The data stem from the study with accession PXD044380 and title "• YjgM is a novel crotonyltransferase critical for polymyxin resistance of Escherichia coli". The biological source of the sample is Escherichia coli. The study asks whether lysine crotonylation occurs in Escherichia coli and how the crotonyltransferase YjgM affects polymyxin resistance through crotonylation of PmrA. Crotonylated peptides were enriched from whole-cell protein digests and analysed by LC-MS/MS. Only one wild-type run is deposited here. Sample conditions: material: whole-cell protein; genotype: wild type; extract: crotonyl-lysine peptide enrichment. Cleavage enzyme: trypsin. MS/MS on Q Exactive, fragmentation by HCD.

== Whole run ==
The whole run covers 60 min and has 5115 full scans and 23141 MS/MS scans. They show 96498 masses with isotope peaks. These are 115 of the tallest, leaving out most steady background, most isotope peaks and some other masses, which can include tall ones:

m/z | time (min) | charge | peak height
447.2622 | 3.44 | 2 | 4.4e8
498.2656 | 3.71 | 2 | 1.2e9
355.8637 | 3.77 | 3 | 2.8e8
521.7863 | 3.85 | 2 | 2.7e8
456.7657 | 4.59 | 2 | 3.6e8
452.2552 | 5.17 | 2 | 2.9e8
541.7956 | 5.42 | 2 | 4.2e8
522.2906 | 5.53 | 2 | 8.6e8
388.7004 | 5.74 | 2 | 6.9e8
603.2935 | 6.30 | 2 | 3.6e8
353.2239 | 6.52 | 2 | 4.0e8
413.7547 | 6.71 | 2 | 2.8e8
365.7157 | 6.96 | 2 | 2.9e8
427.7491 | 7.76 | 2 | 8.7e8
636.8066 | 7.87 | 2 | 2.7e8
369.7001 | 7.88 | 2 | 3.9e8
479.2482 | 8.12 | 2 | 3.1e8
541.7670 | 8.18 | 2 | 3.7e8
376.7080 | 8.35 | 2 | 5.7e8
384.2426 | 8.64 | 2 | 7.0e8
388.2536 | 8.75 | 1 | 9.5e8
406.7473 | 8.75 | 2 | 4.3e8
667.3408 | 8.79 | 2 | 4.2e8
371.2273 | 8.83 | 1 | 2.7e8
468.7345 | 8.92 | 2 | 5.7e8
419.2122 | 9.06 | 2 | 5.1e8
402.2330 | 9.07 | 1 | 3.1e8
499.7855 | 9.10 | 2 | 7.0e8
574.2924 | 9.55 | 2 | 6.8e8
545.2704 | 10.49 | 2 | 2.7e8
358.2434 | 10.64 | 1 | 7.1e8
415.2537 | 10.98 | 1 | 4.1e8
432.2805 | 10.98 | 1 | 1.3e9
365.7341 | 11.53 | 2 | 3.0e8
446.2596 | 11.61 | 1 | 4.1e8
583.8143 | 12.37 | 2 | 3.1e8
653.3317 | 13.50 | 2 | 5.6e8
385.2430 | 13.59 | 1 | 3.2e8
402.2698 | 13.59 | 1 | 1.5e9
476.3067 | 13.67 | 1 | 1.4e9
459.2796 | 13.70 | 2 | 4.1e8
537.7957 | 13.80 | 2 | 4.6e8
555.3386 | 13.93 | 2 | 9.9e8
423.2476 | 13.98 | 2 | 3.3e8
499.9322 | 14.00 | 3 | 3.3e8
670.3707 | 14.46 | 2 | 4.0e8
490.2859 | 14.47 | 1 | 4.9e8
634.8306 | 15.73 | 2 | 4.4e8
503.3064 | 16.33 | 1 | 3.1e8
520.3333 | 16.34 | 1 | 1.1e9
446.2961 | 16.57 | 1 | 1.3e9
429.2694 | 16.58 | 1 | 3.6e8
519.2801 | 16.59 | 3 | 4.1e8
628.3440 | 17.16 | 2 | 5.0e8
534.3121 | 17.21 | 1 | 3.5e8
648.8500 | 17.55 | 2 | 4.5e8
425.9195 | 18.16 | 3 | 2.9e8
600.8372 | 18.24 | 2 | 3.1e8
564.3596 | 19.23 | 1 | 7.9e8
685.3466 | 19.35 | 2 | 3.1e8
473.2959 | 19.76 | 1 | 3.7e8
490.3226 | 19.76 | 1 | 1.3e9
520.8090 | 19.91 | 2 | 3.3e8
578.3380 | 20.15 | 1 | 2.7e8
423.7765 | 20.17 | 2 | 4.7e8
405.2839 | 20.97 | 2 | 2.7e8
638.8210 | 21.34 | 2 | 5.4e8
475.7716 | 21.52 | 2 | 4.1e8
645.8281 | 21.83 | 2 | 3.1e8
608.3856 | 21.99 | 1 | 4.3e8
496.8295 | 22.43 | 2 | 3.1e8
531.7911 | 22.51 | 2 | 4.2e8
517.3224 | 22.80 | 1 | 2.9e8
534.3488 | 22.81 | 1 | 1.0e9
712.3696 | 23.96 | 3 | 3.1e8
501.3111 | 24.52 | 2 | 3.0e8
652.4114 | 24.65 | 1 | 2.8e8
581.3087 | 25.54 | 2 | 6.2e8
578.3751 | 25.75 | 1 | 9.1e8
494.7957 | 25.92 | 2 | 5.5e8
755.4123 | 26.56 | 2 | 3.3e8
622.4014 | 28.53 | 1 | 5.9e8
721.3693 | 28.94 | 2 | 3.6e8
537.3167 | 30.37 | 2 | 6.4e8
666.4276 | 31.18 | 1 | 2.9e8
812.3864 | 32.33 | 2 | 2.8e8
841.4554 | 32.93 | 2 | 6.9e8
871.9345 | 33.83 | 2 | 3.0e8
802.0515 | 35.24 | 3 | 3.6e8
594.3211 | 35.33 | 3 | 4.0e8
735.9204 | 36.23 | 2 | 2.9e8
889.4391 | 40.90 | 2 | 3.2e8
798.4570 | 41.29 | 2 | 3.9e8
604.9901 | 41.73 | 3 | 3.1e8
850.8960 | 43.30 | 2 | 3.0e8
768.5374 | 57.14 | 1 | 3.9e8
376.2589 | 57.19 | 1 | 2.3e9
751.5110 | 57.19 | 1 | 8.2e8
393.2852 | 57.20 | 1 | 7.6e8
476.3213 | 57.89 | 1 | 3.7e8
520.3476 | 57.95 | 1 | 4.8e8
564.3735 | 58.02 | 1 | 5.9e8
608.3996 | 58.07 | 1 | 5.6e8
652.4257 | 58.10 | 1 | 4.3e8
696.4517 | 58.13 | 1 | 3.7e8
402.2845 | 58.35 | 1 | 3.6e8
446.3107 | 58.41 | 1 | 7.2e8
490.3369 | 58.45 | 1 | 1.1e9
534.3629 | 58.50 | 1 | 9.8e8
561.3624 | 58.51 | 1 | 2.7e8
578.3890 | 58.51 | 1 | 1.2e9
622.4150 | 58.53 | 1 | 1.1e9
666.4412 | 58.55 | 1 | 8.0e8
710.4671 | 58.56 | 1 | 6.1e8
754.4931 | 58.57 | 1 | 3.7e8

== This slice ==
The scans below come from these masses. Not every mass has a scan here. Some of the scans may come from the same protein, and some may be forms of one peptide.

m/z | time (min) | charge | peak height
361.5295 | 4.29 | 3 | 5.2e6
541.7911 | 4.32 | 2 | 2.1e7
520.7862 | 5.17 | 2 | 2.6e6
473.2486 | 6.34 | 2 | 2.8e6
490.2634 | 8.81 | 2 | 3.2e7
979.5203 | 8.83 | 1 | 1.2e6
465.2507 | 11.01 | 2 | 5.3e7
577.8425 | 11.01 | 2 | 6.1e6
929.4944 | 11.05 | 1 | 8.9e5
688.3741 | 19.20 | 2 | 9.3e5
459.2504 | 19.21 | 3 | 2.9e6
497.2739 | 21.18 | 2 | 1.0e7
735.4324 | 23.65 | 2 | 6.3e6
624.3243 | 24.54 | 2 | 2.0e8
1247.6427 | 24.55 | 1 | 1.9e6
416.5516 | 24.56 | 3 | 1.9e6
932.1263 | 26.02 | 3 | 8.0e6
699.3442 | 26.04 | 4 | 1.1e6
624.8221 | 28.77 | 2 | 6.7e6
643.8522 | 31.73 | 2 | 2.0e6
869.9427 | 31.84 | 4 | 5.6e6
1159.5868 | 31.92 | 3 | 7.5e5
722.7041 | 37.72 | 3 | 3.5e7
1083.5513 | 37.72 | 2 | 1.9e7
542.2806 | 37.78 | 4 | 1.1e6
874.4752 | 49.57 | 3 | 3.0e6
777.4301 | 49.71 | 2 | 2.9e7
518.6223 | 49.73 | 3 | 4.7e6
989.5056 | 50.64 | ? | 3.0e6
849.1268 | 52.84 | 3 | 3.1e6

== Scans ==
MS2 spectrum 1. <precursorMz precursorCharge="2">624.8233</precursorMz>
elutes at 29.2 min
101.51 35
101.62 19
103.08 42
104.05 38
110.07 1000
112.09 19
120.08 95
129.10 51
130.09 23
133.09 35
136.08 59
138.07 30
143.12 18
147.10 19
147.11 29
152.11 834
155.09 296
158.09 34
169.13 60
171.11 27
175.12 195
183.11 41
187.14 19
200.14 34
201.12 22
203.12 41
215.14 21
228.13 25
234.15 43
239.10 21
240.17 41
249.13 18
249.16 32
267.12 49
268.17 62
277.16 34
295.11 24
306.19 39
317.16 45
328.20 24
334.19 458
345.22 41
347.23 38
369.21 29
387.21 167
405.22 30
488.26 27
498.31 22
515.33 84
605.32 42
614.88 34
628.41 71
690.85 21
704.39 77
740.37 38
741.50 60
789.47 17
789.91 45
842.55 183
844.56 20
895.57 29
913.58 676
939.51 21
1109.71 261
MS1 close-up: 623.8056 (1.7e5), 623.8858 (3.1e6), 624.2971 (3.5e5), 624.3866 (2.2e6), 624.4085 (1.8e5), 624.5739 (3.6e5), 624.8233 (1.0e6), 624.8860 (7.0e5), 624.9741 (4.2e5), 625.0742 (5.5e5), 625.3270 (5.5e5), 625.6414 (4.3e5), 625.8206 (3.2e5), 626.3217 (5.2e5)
Top hit: no peptide assigned

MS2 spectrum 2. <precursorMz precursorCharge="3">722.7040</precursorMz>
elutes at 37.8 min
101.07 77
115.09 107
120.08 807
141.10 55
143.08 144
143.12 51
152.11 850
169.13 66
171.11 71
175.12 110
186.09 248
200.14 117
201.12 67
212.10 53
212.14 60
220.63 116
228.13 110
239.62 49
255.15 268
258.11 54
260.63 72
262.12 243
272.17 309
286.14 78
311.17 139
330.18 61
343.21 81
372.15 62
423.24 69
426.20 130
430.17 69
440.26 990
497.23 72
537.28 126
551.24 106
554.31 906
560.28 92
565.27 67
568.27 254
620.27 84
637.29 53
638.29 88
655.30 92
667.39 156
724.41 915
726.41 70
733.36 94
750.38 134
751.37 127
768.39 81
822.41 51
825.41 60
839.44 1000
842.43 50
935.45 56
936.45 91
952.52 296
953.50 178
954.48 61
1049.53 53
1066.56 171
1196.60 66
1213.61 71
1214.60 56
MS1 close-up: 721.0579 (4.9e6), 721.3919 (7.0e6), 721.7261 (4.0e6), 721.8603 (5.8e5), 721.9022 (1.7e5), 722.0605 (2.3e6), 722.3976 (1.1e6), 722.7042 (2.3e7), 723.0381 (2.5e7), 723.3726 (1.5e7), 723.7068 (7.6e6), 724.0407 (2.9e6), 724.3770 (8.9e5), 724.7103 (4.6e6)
Top hit: AADNK[+68.0262]SLGQFNLDGINPAPR (prob. 99%)
Protein: Chaperone protein DnaK (dnaK, P0A6Z0)
Ion assignments: y8 839.44; y4 440.26; y7 724.41; y5 554.31; F immonium 120.08; y2 272.17; y9 952.52; y2-NH3 255.15; b5 568.27; internal GQ 186.09; internal FN 262.12; y10 1066.56; y6 667.39; b2 143.08; internal NK[+68.0262] 311.17; b7-H2O 750.38; internal DNK[+68.0262] 426.20; b7-NH3 751.37; y5-NH3 537.28; internal NL-CO 200.14; y4(2+) 220.63; y1 175.12; internal NL 228.13; a2 115.09; b5-NH3 551.24; b6 655.30; b9-NH3 936.45; b7 768.39; y3 343.21; internal LDG 286.14; Q immonium 101.07; internal ADNK[+68.0262] 497.23; internal LG 171.11; y4-NH3 423.24; internal SL 201.12; y11-NH3 1196.60; b4 372.15; b8 825.41; b9-H2O 935.45; b3 258.11; y10-NH3 1049.53; internal NP 212.10; b6-H2O 637.29; y8-NH3 822.41; internal LG-CO 143.12

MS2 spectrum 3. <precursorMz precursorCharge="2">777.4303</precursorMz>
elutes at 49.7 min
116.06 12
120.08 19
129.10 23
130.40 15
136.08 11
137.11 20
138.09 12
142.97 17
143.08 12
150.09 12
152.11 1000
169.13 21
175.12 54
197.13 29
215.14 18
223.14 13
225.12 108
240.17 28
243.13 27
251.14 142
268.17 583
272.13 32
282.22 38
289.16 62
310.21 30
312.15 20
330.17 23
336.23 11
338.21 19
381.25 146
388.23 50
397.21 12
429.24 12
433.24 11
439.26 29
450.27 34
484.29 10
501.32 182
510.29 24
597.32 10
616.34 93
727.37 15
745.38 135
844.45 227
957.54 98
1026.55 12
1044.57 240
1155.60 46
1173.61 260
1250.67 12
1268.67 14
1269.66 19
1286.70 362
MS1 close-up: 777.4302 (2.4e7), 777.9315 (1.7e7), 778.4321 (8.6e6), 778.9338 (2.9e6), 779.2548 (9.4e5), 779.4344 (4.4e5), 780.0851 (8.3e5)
Top hit: AK[+68.0262]LESLVEDLVNR (prob. 99%)
Protein: Chaperone protein DnaK (dnaK, P0A6Z0)
Ion assignments: b2 268.17; y11 1286.70; y10 1173.61; y9 1044.57; y7 844.45; y4 501.32; b3 381.25; b2-NH3 251.14; y6 745.38; internal LE-H2O 225.12; y8 957.54; y5 616.34; y2 289.16; y1 175.12; y3 388.23; y10-H2O 1155.60; internal K[+68.0262]L-CO 282.22; y2-NH3 272.13; internal K[+68.0262]L 310.21; a2 240.17; internal LE 243.13; b4 510.29; internal LES 330.17; internal LES-H2O 312.15; y11-NH3 1269.66; internal LE-CO 215.14; y6-H2O 727.37; internal ESLV 429.24; b5 597.32; y4-NH3 484.29

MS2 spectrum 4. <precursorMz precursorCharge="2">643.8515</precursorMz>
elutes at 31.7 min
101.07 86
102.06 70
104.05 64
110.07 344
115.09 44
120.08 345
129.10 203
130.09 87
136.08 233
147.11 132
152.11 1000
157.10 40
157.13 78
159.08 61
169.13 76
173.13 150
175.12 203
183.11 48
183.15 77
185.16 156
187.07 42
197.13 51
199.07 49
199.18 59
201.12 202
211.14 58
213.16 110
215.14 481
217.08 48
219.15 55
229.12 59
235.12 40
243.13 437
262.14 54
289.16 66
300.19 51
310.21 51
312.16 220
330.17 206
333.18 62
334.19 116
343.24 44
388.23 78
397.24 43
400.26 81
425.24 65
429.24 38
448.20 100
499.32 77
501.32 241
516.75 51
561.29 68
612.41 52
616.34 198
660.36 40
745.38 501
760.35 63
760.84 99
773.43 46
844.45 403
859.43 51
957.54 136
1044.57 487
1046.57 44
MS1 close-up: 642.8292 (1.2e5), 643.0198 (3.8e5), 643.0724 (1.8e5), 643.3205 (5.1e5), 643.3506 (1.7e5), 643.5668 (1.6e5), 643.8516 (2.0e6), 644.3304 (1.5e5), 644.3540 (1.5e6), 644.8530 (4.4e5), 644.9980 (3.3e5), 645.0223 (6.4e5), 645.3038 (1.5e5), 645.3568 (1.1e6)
Compared with scan 3, the neutral mass is about 267.16 Da lighter. Recurring here: scan 3's y2, y3, y4, y5, y6, y7, y8 and y9. Shifted by that mass: that scan's b4 to 243.13 (b2 here), b5 to 330.17 (b3 here).
Top hit: LESLVEDLVNR (prob. 99%)
Protein: Chaperone protein DnaK (dnaK, P0A6Z0)
Ion assignments: y6 745.38; y9 1044.57; a2 215.14; b2 243.13; y7 844.45; y4 501.32; b3-H2O 312.16; b3 330.17; y1 175.12; internal SL 201.12; y5 616.34; internal LV-CO 185.16; internal SL-CO 173.13; y8 957.54; internal LV 213.16; y3 388.23; E immonium 102.06; y2 289.16; b4-H2O 425.24; internal VE 229.12; internal SLV 300.19; internal ES-H2O 199.07; internal ES 217.08; internal SL-H2O 183.11; internal ESLV 429.24

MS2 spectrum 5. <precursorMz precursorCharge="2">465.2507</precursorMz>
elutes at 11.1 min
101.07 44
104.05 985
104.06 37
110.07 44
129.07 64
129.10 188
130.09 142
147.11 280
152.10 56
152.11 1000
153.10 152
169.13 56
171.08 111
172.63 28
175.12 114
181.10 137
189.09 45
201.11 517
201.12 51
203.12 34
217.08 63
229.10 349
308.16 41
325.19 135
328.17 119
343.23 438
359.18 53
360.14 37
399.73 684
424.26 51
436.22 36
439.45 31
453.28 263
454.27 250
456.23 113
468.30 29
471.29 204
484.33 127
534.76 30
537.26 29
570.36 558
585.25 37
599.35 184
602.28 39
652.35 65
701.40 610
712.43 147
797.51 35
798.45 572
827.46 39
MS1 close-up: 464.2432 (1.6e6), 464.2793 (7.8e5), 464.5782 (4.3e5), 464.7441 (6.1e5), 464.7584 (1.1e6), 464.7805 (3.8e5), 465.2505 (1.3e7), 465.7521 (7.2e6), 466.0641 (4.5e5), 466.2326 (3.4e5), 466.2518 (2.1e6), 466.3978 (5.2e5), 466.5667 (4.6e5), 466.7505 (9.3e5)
Top hit: MPMVQK[+68.0262]K (prob. 99%)
Protein: Chaperone protein DnaK (dnaK, P0A6Z0)
Ion assignments: M immonium 104.05; y6(2+) 399.73; y5 701.40; y6 798.45; y4 570.36; a2 201.11; y2 343.23; b2 229.10; y1 147.11; y3-H2O 453.28; y3-NH3 454.27; y3 471.29; y1-H2O 129.10; y1-NH3 130.09; internal QK[+68.0262] 325.19; internal PMV 328.17; internal PMVQ 456.23; internal PMVQK[+68.0262] 652.35; internal MVQ 359.18; internal VQK[+68.0262] 424.26; Q immonium 101.07; b3 360.14

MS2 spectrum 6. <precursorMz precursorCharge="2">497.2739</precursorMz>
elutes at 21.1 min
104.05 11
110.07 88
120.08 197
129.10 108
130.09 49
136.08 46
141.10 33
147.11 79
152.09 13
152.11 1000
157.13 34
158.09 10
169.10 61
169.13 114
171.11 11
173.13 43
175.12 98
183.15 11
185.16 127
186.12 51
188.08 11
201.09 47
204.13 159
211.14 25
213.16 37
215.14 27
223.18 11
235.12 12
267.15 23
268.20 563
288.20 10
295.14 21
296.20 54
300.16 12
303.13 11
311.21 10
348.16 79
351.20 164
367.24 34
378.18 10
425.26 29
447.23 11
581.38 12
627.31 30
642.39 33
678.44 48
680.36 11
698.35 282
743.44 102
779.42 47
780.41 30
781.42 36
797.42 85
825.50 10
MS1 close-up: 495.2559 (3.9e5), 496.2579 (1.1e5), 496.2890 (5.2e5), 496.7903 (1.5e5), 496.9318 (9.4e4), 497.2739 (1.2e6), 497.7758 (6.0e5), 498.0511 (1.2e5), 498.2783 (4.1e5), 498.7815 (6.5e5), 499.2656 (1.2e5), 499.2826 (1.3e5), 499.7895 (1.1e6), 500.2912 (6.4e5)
Top hit: K[+68.0262]VAEFFGK (prob. 99%)
Protein: Chaperone protein DnaK (dnaK, P0A6Z0)
Ion assignments: a2 268.20; y6 698.35; F immonium 120.08; y3 351.20; y2 204.13; a1 169.13; y1-H2O 129.10; y7 797.42; internal AEF 348.16; y1 147.11; b2 296.20; y2-H2O 186.12; y1-NH3 130.09; internal AE 201.09; b3 367.24; y5 627.31; internal FF-CO 267.15; internal FF 295.14; internal VAE 300.16; internal VA 171.11; internal VAEF 447.23

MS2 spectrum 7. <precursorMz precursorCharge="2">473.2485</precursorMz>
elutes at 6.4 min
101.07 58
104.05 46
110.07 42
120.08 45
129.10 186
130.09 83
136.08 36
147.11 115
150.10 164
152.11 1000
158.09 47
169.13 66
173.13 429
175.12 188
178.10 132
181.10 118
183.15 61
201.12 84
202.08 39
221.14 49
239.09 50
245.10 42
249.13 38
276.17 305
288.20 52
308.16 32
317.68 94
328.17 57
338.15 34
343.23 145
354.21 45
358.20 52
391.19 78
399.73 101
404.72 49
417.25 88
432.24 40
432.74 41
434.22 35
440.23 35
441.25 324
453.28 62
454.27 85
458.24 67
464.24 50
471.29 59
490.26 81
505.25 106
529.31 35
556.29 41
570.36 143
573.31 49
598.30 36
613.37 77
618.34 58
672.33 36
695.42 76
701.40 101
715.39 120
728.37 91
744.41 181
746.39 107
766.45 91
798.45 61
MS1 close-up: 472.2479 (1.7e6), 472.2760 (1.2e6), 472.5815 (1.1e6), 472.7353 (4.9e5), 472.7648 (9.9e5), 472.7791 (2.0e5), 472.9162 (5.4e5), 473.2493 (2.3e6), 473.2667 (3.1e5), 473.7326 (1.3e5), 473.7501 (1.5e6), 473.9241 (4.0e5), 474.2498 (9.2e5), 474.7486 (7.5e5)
Compared with scan 5, this peptide measures about 16.00 Da heavier. Shared peaks include that scan's y1, y2, y3, y4, y5, y6 and y6(2+). Shifted by that mass: scan 5's b2 to 245.10.
Top hit: M[+15.9949]PMVQK[+68.0262]K (prob. 99%)
Protein: Chaperone protein DnaK (dnaK, P0A6Z0)
Ion assignments: p-CH4SO(2+) 441.25; y1-H2O 129.10; y2 343.23; y4 570.36; b2-CH4SO 181.10; y1 147.11; y6(2+) 399.73; y5 701.40; y3-NH3 454.27; y1-NH3 130.09; b6-H2O(2+) 391.19; y3-H2O 453.28; y6 798.45; y3 471.29; Q immonium 101.07; p-H2O(2+) 464.24; M immonium 104.05; b2 245.10

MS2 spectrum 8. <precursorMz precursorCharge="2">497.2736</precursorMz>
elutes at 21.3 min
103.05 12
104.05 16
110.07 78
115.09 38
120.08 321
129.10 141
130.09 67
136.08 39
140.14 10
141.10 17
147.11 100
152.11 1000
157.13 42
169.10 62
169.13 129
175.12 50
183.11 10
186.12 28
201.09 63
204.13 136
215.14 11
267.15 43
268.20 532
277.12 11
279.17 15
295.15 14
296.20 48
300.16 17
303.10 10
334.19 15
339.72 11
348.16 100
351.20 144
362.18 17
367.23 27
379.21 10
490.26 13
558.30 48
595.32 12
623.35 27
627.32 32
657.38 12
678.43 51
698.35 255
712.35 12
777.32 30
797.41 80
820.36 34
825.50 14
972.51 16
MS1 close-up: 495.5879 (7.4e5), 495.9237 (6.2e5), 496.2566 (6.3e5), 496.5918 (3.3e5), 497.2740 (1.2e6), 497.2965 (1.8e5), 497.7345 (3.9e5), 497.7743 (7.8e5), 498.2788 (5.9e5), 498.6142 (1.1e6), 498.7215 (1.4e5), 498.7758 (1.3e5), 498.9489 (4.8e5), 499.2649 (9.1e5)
The same precursor as scan 6 and at about the same time. Shared peaks include that scan's b2, b3, y1, y2, y3, y5, y6 and y7.
Top hit: K[+68.0262]VAEFFGK (prob. 99%)
Protein: Chaperone protein DnaK (dnaK, P0A6Z0)
Ion assignments: a2 268.20; F immonium 120.08; y6 698.35; y3 351.20; y1-H2O 129.10; y2 204.13; a1 169.13; y1 147.11; internal AEF 348.16; y7 797.41; y1-NH3 130.09; internal AE 201.09; b2 296.20; y5 627.32; y2-H2O 186.12; b3 367.23; internal VAE 300.16; b2-NH3 279.17; internal EF 277.12

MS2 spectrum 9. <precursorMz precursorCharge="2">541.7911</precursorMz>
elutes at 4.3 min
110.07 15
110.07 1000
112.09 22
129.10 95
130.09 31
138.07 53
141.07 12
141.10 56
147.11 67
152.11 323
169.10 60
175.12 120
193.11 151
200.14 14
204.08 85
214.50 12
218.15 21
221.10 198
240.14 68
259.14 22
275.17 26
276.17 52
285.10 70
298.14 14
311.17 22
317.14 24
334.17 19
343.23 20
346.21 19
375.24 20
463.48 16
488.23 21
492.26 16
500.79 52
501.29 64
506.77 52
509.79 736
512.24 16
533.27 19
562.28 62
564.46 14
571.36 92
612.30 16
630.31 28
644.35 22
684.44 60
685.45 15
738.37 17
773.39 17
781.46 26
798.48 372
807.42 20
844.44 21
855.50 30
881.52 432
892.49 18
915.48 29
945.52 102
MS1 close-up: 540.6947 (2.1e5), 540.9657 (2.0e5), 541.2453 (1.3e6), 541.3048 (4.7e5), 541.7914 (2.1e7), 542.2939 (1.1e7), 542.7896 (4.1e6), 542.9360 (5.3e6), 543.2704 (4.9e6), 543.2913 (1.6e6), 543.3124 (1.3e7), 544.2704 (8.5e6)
Top hit: HM[+15.9949]NIK[+68.0262]VTR (prob. 99%)
Protein: Chaperone protein DnaK (dnaK, P0A6Z0)
Ion assignments: H immonium 110.07; p-CH4SO(2+) 509.79; y7-CH4SO 881.52; y6 798.48; b2-CH4SO 221.10; y1 175.12; y7 945.52; y4 571.36; b2 285.10; y5 684.44; y2 276.17; y6-NH3 781.46; b5-CH4SO 644.35; R-NH3 immonium 112.09; y2-NH3 259.14; b6 807.42; y3 375.24; p-NH3(2+) 533.27

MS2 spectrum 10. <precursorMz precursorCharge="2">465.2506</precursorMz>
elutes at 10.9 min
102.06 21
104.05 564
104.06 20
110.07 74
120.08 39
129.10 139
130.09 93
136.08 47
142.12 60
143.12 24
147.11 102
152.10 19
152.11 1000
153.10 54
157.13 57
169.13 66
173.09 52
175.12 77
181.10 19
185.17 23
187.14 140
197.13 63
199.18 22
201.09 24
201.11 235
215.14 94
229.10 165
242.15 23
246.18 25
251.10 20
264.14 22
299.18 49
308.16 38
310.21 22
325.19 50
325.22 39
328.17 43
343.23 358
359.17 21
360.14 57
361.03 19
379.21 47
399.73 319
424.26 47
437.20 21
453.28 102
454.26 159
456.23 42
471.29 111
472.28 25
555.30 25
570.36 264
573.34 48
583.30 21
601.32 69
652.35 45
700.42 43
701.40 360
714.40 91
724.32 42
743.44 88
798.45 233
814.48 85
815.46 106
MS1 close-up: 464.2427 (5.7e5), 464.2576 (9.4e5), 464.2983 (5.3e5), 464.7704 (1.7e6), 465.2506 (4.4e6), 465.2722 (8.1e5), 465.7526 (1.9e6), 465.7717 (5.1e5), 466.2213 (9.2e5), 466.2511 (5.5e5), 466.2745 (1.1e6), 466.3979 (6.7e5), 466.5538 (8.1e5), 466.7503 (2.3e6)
Same precursor as scan 5 and at about the same time. The peaks in common include scan 5's b3, y1, y2, y3, y4, y5, y6 and y6(2+).
Top hit: MPMVQK[+68.0262]K (prob. 98%)
Protein: Chaperone protein DnaK (dnaK, P0A6Z0)
Ion assignments: M immonium 104.05; y5 701.40; y2 343.23; y6(2+) 399.73; y4 570.36; a2 201.11; y6 798.45; b2 229.10; y3-NH3 454.26; y1-H2O 129.10; y3 471.29; y1 147.11; y3-H2O 453.28; y1-NH3 130.09; b3 360.14; internal QK[+68.0262] 325.19; internal VQK[+68.0262] 424.26; internal PMVQK[+68.0262] 652.35; internal PMV 328.17; internal PMVQ 456.23; y2-H2O 325.22; internal MVQK[+68.0262] 555.30; internal MVQ 359.17

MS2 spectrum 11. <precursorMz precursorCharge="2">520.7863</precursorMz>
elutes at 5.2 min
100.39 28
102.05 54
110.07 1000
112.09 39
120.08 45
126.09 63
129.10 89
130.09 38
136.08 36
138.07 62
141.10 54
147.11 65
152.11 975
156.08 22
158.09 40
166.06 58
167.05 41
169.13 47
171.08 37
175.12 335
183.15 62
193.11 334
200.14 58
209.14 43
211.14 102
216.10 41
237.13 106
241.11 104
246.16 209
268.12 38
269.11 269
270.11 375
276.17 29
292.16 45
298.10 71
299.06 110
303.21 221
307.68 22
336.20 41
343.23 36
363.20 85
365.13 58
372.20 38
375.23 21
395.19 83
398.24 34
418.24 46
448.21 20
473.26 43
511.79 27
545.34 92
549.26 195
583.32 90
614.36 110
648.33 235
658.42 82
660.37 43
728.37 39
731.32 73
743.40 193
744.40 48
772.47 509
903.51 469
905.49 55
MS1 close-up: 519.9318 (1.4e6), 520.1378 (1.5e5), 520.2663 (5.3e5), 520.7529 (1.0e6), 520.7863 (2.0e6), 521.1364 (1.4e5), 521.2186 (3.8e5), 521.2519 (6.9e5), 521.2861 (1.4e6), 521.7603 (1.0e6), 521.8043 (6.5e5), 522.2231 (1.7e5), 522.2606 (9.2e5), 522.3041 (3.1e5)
Compared with scan 9, the neutral mass is about 42.01 Da lighter. Shared peaks include scan 9's y1, y2 and y3. Moved by the same mass: scan 9's y7 to 903.51.
Top hit: HMNIK[+42.0106]VTR (prob. 90%)
Protein: Chaperone protein DnaK (dnaK, P0A6Z0)
Ion assignments: H immonium 110.07; y6 772.47; y7 903.51; y1 175.12; b2 269.11; b5-H2O 648.33; a2 241.11; y4 545.34; y5 658.42; K(ac)-NH3 immonium 126.09; y1-NH3 158.09; R-NH3 immonium 112.09; y2 276.17; p-H2O(2+) 511.79; y3 375.23

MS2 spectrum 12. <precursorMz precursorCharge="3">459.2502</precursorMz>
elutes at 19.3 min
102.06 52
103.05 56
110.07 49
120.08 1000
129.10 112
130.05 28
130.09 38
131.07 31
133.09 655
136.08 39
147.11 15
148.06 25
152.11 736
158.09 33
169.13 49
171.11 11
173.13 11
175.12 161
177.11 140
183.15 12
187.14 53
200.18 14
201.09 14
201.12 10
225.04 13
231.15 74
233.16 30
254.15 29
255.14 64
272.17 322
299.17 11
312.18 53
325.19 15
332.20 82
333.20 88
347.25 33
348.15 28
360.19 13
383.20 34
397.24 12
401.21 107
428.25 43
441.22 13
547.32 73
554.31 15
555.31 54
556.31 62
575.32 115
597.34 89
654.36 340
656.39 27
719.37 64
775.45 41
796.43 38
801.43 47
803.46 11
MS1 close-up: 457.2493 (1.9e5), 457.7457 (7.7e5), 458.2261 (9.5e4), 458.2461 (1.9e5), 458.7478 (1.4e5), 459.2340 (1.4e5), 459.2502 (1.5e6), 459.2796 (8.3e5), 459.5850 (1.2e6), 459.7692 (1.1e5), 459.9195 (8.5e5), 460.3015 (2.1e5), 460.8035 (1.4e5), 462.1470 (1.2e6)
Top hit: KVAEFFGK[+68.0262]EPR (prob. 99%)
Protein: Chaperone protein DnaK (dnaK, P0A6Z0)
Ion assignments: F immonium 120.08; y5 654.36; y2 272.17; y1 175.12; b5 575.32; y3 401.21; y4 597.34; a5 547.32; y2-NH3 255.14; E immonium 102.06; y6 801.43; b4 428.25; y1-NH3 158.09; internal GK[+68.0262] 254.15; internal AEF 348.15; a2 200.18; internal AE 201.09; internal VA 171.11; y4(2+) 299.17

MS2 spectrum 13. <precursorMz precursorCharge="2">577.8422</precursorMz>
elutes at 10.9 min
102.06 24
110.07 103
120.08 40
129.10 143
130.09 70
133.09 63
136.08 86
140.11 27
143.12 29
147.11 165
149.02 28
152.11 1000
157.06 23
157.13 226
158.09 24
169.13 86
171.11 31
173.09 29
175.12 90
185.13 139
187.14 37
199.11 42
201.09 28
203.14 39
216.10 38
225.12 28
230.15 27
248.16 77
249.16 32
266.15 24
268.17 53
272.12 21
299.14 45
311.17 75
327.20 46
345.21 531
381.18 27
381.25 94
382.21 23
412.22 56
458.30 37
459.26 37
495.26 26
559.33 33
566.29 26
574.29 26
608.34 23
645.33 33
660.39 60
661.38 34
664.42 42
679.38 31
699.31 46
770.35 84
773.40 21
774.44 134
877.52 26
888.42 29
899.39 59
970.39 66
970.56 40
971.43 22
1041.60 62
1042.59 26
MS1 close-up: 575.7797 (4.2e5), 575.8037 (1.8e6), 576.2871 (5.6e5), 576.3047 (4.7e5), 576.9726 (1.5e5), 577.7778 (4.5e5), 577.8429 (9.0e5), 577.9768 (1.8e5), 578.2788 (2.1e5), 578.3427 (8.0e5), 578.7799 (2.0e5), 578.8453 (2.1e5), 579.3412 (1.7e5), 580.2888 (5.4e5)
Top hit: IAK[+68.0262]NTTIPTK (prob. 90%)
Protein: Chaperone protein DnaK (dnaK, P0A6Z0)
Ion assignments: y3 345.21; a2 157.13; y1 147.11; y1-H2O 129.10; b2 185.13; y7 774.44; b3 381.25; y2 248.16; y1-NH3 130.09; y9 1041.60; y6 660.39; internal K[+68.0262]NT 412.22; y3-H2O 327.20; y8 970.56; y4 458.30; b6-H2O 679.38; y2-H2O 230.15; internal AK[+68.0262]N 382.21

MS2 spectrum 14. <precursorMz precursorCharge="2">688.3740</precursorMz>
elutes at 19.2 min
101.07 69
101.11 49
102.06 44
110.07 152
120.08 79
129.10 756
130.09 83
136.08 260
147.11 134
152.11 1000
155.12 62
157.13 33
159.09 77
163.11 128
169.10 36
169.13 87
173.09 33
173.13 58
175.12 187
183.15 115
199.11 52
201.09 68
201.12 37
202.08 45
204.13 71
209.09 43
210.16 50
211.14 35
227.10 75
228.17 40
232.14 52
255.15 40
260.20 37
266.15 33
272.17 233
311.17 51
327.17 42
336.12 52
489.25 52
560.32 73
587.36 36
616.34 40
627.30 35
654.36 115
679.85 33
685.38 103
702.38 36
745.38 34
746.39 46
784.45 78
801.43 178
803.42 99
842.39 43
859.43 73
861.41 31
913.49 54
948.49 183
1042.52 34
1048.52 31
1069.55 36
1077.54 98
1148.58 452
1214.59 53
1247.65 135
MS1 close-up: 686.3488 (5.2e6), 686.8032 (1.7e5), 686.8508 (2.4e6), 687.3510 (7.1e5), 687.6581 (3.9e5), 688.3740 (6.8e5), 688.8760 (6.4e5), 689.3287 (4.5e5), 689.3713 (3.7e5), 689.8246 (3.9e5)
The same neutral mass as scan 12, at another charge and at about the same time. The peaks in common include scan 12's y1, y2, y5 and y6.
Top hit: KVAEFFGK[+68.0262]EPR (prob. 99%)
Protein: Chaperone protein DnaK (dnaK, P0A6Z0)
Ion assignments: y9 1148.58; y2 272.17; y1 175.12; y7 948.49; y6 801.43; y10 1247.65; y5 654.36; y8 1077.54; F immonium 120.08; b2-H2O 210.16; a1 101.11; E immonium 102.06; b2 228.17; y2-NH3 255.15; b2-NH3 211.14

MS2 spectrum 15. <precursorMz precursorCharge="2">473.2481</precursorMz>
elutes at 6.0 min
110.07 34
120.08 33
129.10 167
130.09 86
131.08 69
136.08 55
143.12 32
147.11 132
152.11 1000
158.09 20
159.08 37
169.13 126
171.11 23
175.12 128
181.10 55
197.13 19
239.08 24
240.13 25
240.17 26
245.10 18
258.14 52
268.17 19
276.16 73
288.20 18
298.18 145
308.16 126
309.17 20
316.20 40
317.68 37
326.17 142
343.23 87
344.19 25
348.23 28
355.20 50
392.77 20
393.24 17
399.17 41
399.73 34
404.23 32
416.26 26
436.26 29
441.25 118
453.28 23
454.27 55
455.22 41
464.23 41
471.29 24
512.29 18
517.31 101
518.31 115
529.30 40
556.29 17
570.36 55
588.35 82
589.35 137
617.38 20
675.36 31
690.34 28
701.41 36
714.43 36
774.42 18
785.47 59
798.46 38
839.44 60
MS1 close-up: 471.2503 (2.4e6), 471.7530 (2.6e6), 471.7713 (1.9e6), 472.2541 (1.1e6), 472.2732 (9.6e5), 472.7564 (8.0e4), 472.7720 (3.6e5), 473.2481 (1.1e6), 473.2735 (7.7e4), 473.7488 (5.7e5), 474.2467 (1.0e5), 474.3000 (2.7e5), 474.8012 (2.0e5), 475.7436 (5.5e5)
The same precursor as scan 7 and at about the same time. Recurring here: that scan's b2, y1, y2, y3, y4, y5, y6 and y6(2+).
Top hit: M[+15.9949]PMVQK[+68.0262]K (prob. 90%)
Protein: Chaperone protein DnaK (dnaK, P0A6Z0)
Ion assignments: y1-H2O 129.10; y1 147.11; p-CH4SO(2+) 441.25; y2 343.23; y1-NH3 130.09; y4 570.36; y3-NH3 454.27; b2-CH4SO 181.10; y6 798.46; y5 701.41; y6(2+) 399.73; y3 471.29; y3-H2O 453.28; b2 245.10

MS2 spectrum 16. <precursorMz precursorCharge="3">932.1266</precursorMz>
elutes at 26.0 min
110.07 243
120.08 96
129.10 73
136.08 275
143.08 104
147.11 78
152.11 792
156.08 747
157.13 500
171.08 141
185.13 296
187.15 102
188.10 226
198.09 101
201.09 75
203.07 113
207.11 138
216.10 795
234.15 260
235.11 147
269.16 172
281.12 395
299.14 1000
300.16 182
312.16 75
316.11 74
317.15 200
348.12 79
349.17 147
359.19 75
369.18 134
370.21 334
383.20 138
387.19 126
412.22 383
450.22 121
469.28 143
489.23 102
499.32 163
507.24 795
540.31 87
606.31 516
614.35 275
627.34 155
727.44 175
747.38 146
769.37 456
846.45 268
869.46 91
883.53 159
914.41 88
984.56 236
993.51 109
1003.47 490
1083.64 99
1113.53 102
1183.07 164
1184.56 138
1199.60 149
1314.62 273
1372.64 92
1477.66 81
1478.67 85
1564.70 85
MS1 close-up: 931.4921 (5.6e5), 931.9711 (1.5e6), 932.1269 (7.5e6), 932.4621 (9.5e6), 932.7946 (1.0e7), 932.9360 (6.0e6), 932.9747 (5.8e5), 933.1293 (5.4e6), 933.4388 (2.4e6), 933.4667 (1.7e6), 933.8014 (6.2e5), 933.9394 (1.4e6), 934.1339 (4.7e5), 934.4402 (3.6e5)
Top hit: NTTIPTK[+68.0262]HSQVFSTAEDNQSAVTIH (prob. 90%)
Protein: Chaperone protein DnaK (dnaK, P0A6Z0)
Ion assignments: b3-H2O 299.14; b2 216.10; y1 156.08; b4-H2O 412.22; y3 370.21; H immonium 110.07; a2 188.10; b3 317.15; y2 269.16; y21(2+) 1183.07; y6 627.34; internal PTK[+68.0262]HSQ 747.38; y4 469.28; y11 1184.56; y10 1113.53; b2-H2O 198.09; F immonium 120.08; y13 1372.64; y8 869.46; y5 540.31; internal SAVT 359.19; internal AED 316.11

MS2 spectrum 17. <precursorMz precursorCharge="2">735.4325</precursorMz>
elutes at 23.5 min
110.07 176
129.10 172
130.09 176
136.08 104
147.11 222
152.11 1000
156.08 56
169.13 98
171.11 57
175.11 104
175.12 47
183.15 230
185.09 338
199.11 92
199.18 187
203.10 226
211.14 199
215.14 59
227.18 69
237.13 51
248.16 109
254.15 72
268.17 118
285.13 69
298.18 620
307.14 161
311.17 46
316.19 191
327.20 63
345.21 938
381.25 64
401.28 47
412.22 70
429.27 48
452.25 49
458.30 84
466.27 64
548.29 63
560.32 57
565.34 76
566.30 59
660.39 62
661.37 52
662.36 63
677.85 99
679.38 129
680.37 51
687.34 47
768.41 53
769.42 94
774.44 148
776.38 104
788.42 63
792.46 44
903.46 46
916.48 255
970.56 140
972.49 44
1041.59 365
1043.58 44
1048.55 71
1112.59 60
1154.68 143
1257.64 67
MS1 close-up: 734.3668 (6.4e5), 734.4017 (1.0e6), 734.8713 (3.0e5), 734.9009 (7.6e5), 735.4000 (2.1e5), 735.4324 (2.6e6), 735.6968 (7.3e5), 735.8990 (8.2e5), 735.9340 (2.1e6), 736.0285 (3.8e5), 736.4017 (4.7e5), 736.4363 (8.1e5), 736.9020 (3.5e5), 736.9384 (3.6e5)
Relative to scan 13, the neutral mass is about 315.18 Da heavier. Shared peaks include that scan's y1, y2, y3, y4, y6, y7, y8 and y9.
Top hit: TTLIAK[+68.0262]NTTIPTK (prob. 90%)
Protein: Chaperone protein DnaK (dnaK, P0A6Z0)
Ion assignments: y3 345.21; b3-H2O 298.18; y9 1041.59; b2-H2O 185.09; internal IP-CO 183.15; b2 203.10; y1 147.11; internal IP 211.14; b3 316.19; internal LI-CO 199.18; y1-NH3 130.09; y1-H2O 129.10; y7 774.44; y10 1154.68; y8 970.56; internal AK[+68.0262] 268.17; y2 248.16; a2 175.11; internal PT 199.11; y4 458.30; internal K[+68.0262]NT 412.22; internal LI 227.18; internal IAK[+68.0262] 381.25; y3-H2O 327.20; y6 660.39; internal TL 215.14; internal PT-CO 171.11; b4 429.27; a4 401.28; internal K[+68.0262]N 311.17; b7-H2O 792.46

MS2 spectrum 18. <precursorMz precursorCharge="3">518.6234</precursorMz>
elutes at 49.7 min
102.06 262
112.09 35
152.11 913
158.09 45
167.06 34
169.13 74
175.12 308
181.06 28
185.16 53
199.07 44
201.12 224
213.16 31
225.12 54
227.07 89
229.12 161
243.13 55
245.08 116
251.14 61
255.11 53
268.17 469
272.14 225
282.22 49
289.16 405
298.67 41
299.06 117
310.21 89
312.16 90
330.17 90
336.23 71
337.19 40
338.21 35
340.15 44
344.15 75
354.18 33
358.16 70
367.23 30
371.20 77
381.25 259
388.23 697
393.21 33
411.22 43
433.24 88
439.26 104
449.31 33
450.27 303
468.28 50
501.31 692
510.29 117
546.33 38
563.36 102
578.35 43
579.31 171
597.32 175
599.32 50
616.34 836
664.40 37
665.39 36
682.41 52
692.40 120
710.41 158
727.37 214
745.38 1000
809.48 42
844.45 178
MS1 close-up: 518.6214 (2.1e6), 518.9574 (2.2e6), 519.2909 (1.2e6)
Same neutral mass as scan 3, in a different charge state and at about the same time. Recurring here: that scan's b5, y1, y2, y3, y4, y5, y6 and y7.
Top hit: AK[+68.0262]LESLVEDLVNR (prob. 99%)
Protein: Chaperone protein DnaK (dnaK, P0A6Z0)
Ion assignments: y6 745.38; y5 616.34; y3 388.23; y4 501.31; b2 268.17; y2 289.16; y1 175.12; E immonium 102.06; b3 381.25; y2-NH3 272.14; internal SL 201.12; y6-H2O 727.37; y7 844.45; b5 597.32; b5-H2O 579.31; internal VE 229.12; b6 710.41; b6-H2O 692.40; b4 510.29; internal ED 245.08; internal LES-H2O 312.16; internal LES 330.17; internal K[+68.0262]L 310.21; internal ED-H2O 227.07; y3-NH3 371.20; internal VED 344.15; internal EDL 358.16; b2-NH3 251.14; internal LE 243.13; internal LE-H2O 225.12; internal LV-CO 185.16; a6 682.41; y5-NH3 599.32; internal K[+68.0262]L-CO 282.22; y1-NH3 158.09; internal EDL-H2O 340.15; b7 809.48; R-NH3 immonium 112.09; internal LV 213.16

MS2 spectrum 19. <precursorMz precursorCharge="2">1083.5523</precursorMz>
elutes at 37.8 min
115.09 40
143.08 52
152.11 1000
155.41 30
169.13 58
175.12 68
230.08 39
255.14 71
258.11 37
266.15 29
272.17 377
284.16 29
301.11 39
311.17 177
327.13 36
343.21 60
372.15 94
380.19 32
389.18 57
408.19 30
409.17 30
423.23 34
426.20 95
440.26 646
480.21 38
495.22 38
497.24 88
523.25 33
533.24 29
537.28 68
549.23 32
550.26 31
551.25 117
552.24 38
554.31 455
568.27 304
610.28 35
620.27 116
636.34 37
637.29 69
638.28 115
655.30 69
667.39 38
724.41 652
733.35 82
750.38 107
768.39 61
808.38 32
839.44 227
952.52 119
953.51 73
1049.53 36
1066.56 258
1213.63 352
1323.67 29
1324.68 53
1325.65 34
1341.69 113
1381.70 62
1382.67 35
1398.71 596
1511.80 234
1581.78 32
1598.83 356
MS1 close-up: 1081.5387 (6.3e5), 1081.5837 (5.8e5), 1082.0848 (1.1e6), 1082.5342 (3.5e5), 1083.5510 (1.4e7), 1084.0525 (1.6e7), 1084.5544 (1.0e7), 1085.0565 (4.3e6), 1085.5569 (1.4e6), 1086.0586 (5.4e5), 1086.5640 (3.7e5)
The same neutral mass as scan 2, at another charge and at about the same time. Recurring here: scan 2's y3, y4, y5, y6, y7, y8, y9 and y10.
Top hit: AADNK[+68.0262]SLGQFNLDGINPAPR (prob. 99%)
Protein: Chaperone protein DnaK (dnaK, P0A6Z0)
Ion assignments: y7 724.41; y4 440.26; y13 1398.71; y5 554.31; y2 272.17; y15 1598.83; y11 1213.63; b5 568.27; y10 1066.56; y14 1511.80; y8 839.44; internal NK[+68.0262] 311.17; y9 952.52; b5-NH3 551.25; b6-NH3 638.28; y12 1341.69; b7-H2O 750.38; internal DNK[+68.0262] 426.20; b4 372.15; internal ADNK[+68.0262] 497.24; y2-NH3 255.14; b6-H2O 637.29; b6 655.30; y1 175.12; y5-NH3 537.28; b7 768.39; y3 343.21; y12-NH3 1324.68; b2 143.08; a2 115.09; internal ADN 301.11; internal DN 230.08; y6 667.39; b3 258.11; y4-NH3 423.23; internal NPAP 380.19; b8-NH3 808.38; b5-H2O 550.26; internal K[+68.0262]S 284.16; internal PAP 266.15

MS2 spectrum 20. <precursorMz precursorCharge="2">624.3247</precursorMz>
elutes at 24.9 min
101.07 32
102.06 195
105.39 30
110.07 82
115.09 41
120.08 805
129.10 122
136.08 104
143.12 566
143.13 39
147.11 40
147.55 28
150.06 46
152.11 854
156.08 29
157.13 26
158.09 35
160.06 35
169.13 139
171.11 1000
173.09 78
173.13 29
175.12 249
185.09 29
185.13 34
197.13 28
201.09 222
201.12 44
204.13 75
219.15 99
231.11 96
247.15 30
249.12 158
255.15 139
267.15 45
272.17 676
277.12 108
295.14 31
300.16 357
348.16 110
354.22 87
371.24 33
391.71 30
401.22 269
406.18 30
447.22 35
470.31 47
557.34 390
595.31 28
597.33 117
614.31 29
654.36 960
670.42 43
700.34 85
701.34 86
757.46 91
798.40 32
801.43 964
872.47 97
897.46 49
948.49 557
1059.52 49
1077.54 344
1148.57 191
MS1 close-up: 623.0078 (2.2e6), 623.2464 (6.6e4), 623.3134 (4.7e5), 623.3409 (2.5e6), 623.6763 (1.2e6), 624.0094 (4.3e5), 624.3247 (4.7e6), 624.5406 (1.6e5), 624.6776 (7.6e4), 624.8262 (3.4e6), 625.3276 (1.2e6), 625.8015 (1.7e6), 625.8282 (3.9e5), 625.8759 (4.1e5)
Relative to scan 12, this peptide measures about 128.09 Da lighter. The peaks in common include scan 12's y1, y2, y3, y4, y5 and y6. Moved by the same mass: scan 12's b4 to 300.16 (b3 here), b5 to 447.22 (b4 here).
Top hit: VAEFFGK[+68.0262]EPR (prob. 99%)
Protein: Chaperone protein DnaK (dnaK, P0A6Z0)
Ion assignments: b2 171.11; y6 801.43; y5 654.36; F immonium 120.08; y2 272.17; a2 143.12; y7 948.49; b3 300.16; y8 1077.54; y3 401.22; y1 175.12; internal AE 201.09; E immonium 102.06; y9 1148.57; internal EF-CO 249.12; y2-NH3 255.15; y4 597.33; internal AEF 348.16; internal EF 277.12; internal AE-CO 173.09; internal FF-CO 267.15; b4 447.22; y1-NH3 158.09; internal FF 295.14

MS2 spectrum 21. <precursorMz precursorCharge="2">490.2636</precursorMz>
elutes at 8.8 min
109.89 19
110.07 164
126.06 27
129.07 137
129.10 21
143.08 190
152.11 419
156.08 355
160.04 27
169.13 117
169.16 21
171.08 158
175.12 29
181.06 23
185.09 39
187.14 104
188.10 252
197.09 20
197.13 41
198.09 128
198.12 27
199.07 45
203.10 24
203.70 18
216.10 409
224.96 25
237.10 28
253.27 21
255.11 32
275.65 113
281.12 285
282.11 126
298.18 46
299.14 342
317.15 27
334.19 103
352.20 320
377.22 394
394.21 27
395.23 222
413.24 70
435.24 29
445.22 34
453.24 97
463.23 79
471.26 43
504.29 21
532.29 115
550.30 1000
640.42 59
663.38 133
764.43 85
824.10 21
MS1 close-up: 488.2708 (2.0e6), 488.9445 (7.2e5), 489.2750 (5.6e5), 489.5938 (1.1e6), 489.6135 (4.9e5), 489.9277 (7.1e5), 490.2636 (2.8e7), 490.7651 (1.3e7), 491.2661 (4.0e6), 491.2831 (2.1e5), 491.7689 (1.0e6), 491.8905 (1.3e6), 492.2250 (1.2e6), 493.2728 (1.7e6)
Relative to scan 16, the neutral mass is about 1814.85 Da lighter. The peaks in common include that scan's b2, b3 and y1. Moved by the same mass, divided by the ion's charge: that scan's y21(2+) to 275.65 (y4(2+) here).
Top hit: NTTIPTK[+68.0262]H (prob. 90%)
Protein: Chaperone protein DnaK (dnaK, P0A6Z0)
Ion assignments: y4 550.30; b2 216.10; internal PTK[+68.0262]-H2O 377.22; y1 156.08; b3-H2O 299.14; y2 352.20; a2 188.10; internal PTK[+68.0262] 395.23; H immonium 110.07; y5 663.38; b2-H2O 198.09; y4-H2O 532.29; y4(2+) 275.65; y2-H2O 334.19; y3 453.24; y6 764.43; internal TTIP 413.24; internal TK[+68.0262] 298.18; b2-NH3 199.07; internal TT-H2O 185.09; y3-H2O 435.24; b3 317.15; internal TT 203.10

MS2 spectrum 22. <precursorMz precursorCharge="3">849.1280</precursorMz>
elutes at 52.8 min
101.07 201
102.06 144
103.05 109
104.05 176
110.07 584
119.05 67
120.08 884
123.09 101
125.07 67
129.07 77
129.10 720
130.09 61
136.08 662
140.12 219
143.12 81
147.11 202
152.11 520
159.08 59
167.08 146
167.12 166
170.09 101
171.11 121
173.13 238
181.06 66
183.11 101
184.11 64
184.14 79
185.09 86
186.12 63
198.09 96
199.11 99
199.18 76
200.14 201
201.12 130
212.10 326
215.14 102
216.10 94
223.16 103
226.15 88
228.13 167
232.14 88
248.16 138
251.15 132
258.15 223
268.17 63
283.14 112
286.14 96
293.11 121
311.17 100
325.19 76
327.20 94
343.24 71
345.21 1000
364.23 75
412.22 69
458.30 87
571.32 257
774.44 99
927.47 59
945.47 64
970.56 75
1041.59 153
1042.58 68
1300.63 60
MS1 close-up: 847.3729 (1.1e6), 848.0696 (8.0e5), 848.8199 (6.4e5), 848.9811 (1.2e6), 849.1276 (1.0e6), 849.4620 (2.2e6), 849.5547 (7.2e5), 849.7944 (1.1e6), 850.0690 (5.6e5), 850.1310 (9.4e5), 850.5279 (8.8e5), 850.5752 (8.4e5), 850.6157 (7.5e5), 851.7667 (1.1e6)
Top hit: SLGIETMGGVMTTLIAK[+68.0262]NTTIPTK (prob. 40%) / something else (prob. 60%)
Protein: Chaperone protein DnaK (dnaK, P0A6Z0), if the peptide is right
Ion assignments: y3 345.21; y1-H2O 129.10; a2 173.13; b3 258.15; y1 147.11; M immonium 104.05; y9 1041.59; E immonium 102.06; y2 248.16; b2 201.12; b2-H2O 183.11; y7 774.44; y3-H2O 327.20; y4 458.30; y8 970.56; internal K[+68.0262]NT 412.22; b10 945.47; y1-NH3 130.09; b10-H2O 927.47

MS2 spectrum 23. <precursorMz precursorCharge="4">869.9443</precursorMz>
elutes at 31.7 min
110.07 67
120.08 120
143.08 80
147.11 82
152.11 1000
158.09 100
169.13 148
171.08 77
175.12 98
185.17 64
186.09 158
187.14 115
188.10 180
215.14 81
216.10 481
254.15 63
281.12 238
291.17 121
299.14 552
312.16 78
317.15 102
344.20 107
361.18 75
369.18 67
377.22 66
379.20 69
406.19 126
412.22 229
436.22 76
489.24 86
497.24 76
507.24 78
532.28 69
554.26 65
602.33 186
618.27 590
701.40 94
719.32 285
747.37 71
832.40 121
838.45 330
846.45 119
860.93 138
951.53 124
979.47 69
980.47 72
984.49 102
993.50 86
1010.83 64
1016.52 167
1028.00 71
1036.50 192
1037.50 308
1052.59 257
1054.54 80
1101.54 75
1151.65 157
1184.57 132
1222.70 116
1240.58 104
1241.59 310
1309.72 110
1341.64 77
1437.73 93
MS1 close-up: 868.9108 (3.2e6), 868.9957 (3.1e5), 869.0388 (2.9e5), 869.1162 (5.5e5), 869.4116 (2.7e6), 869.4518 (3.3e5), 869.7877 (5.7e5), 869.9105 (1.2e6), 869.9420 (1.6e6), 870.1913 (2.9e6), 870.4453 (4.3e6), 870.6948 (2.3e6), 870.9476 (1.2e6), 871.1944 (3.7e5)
Compared with scan 16, this peptide measures about 682.39 Da heavier. The peaks in common include that scan's b2 and b3. Moved by the same mass: that scan's y1 to 838.45 (y7 here), y2 to 951.53 (y8 here), y3 to 1052.59 (y9 here), y4 to 1151.65 (y10 here), y5 to 1222.70 (y11 here).
Top hit: NTTIPTK[+68.0262]HSQVFSTAEDNQSAVTIHVLQGER (prob. 99%)
Protein: Chaperone protein DnaK (dnaK, P0A6Z0)
Ion assignments: b3-H2O 299.14; b2 216.10; y7 838.45; y9 1052.59; b4-H2O 412.22; y5 602.33; a2 188.10; y27(3+) 1016.52; y10 1151.65; y8 951.53; F immonium 120.08; y11 1222.70; y12 1309.72; y18(2+) 984.49; b3 317.15; y1-NH3 158.09; y1 175.12; y6 701.40; y4 489.24; y20(2+) 1101.54; y3 361.18; y19(2+) 1028.00; internal PTK[+68.0262]HSQ 747.37; H immonium 110.07

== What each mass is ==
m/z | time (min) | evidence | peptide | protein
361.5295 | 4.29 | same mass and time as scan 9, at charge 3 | HM[+15.9949]NIK[+68.0262]VTR | dnaK
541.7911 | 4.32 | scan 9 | HM[+15.9949]NIK[+68.0262]VTR | dnaK
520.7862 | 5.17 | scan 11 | HMNIK[+42.0106]VTR | dnaK
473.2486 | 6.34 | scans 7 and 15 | M[+15.9949]PMVQK[+68.0262]K | dnaK
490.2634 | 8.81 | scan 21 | NTTIPTK[+68.0262]H | dnaK
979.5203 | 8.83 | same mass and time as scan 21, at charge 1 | NTTIPTK[+68.0262]H | dnaK
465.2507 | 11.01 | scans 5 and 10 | MPMVQK[+68.0262]K | dnaK
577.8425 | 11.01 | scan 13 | IAK[+68.0262]NTTIPTK | dnaK
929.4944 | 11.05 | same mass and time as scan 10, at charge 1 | MPMVQK[+68.0262]K | dnaK
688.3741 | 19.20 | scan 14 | KVAEFFGK[+68.0262]EPR | dnaK
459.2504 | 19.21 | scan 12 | KVAEFFGK[+68.0262]EPR | dnaK
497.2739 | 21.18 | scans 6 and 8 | K[+68.0262]VAEFFGK | dnaK
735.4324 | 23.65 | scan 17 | TTLIAK[+68.0262]NTTIPTK | dnaK
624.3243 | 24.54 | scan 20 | VAEFFGK[+68.0262]EPR | dnaK
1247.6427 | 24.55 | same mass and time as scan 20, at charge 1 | VAEFFGK[+68.0262]EPR | dnaK
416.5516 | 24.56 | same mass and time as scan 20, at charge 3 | VAEFFGK[+68.0262]EPR | dnaK
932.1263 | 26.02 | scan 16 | NTTIPTK[+68.0262]HSQVFSTAEDNQSAVTIH | dnaK
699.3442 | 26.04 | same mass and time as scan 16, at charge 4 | NTTIPTK[+68.0262]HSQVFSTAEDNQSAVTIH | dnaK
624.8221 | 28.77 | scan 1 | unlabelled | -
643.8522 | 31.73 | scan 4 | LESLVEDLVNR | dnaK
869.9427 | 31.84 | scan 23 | NTTIPTK[+68.0262]HSQVFSTAEDNQSAVTIHVLQGER | dnaK
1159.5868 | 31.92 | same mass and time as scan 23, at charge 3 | NTTIPTK[+68.0262]HSQVFSTAEDNQSAVTIHVLQGER | dnaK
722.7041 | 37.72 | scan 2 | AADNK[+68.0262]SLGQFNLDGINPAPR | dnaK
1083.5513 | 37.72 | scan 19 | AADNK[+68.0262]SLGQFNLDGINPAPR | dnaK
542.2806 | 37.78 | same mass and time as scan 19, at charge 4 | AADNK[+68.0262]SLGQFNLDGINPAPR | dnaK
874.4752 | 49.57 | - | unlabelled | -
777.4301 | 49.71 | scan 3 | AK[+68.0262]LESLVEDLVNR | dnaK
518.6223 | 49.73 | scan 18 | AK[+68.0262]LESLVEDLVNR | dnaK
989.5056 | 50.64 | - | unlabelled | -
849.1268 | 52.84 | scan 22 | SLGIETMGGVMTTLIAK[+68.0262]NTTIPTK (only a guess) | dnaK, if the peptide is right

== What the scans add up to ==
- Scans 2, 3, 4, 5, 6, 7, 8, 9, 10, 11, 12, 13, 14, 15, 16, 17, 18, 19, 20, 21 and 23: 13 peptides of Chaperone protein DnaK (dnaK, P0A6Z0). These scans cover residues 295-315, 346-362, 409-445 and 448-467 of its 638 residues. Scan 22 may belong here too.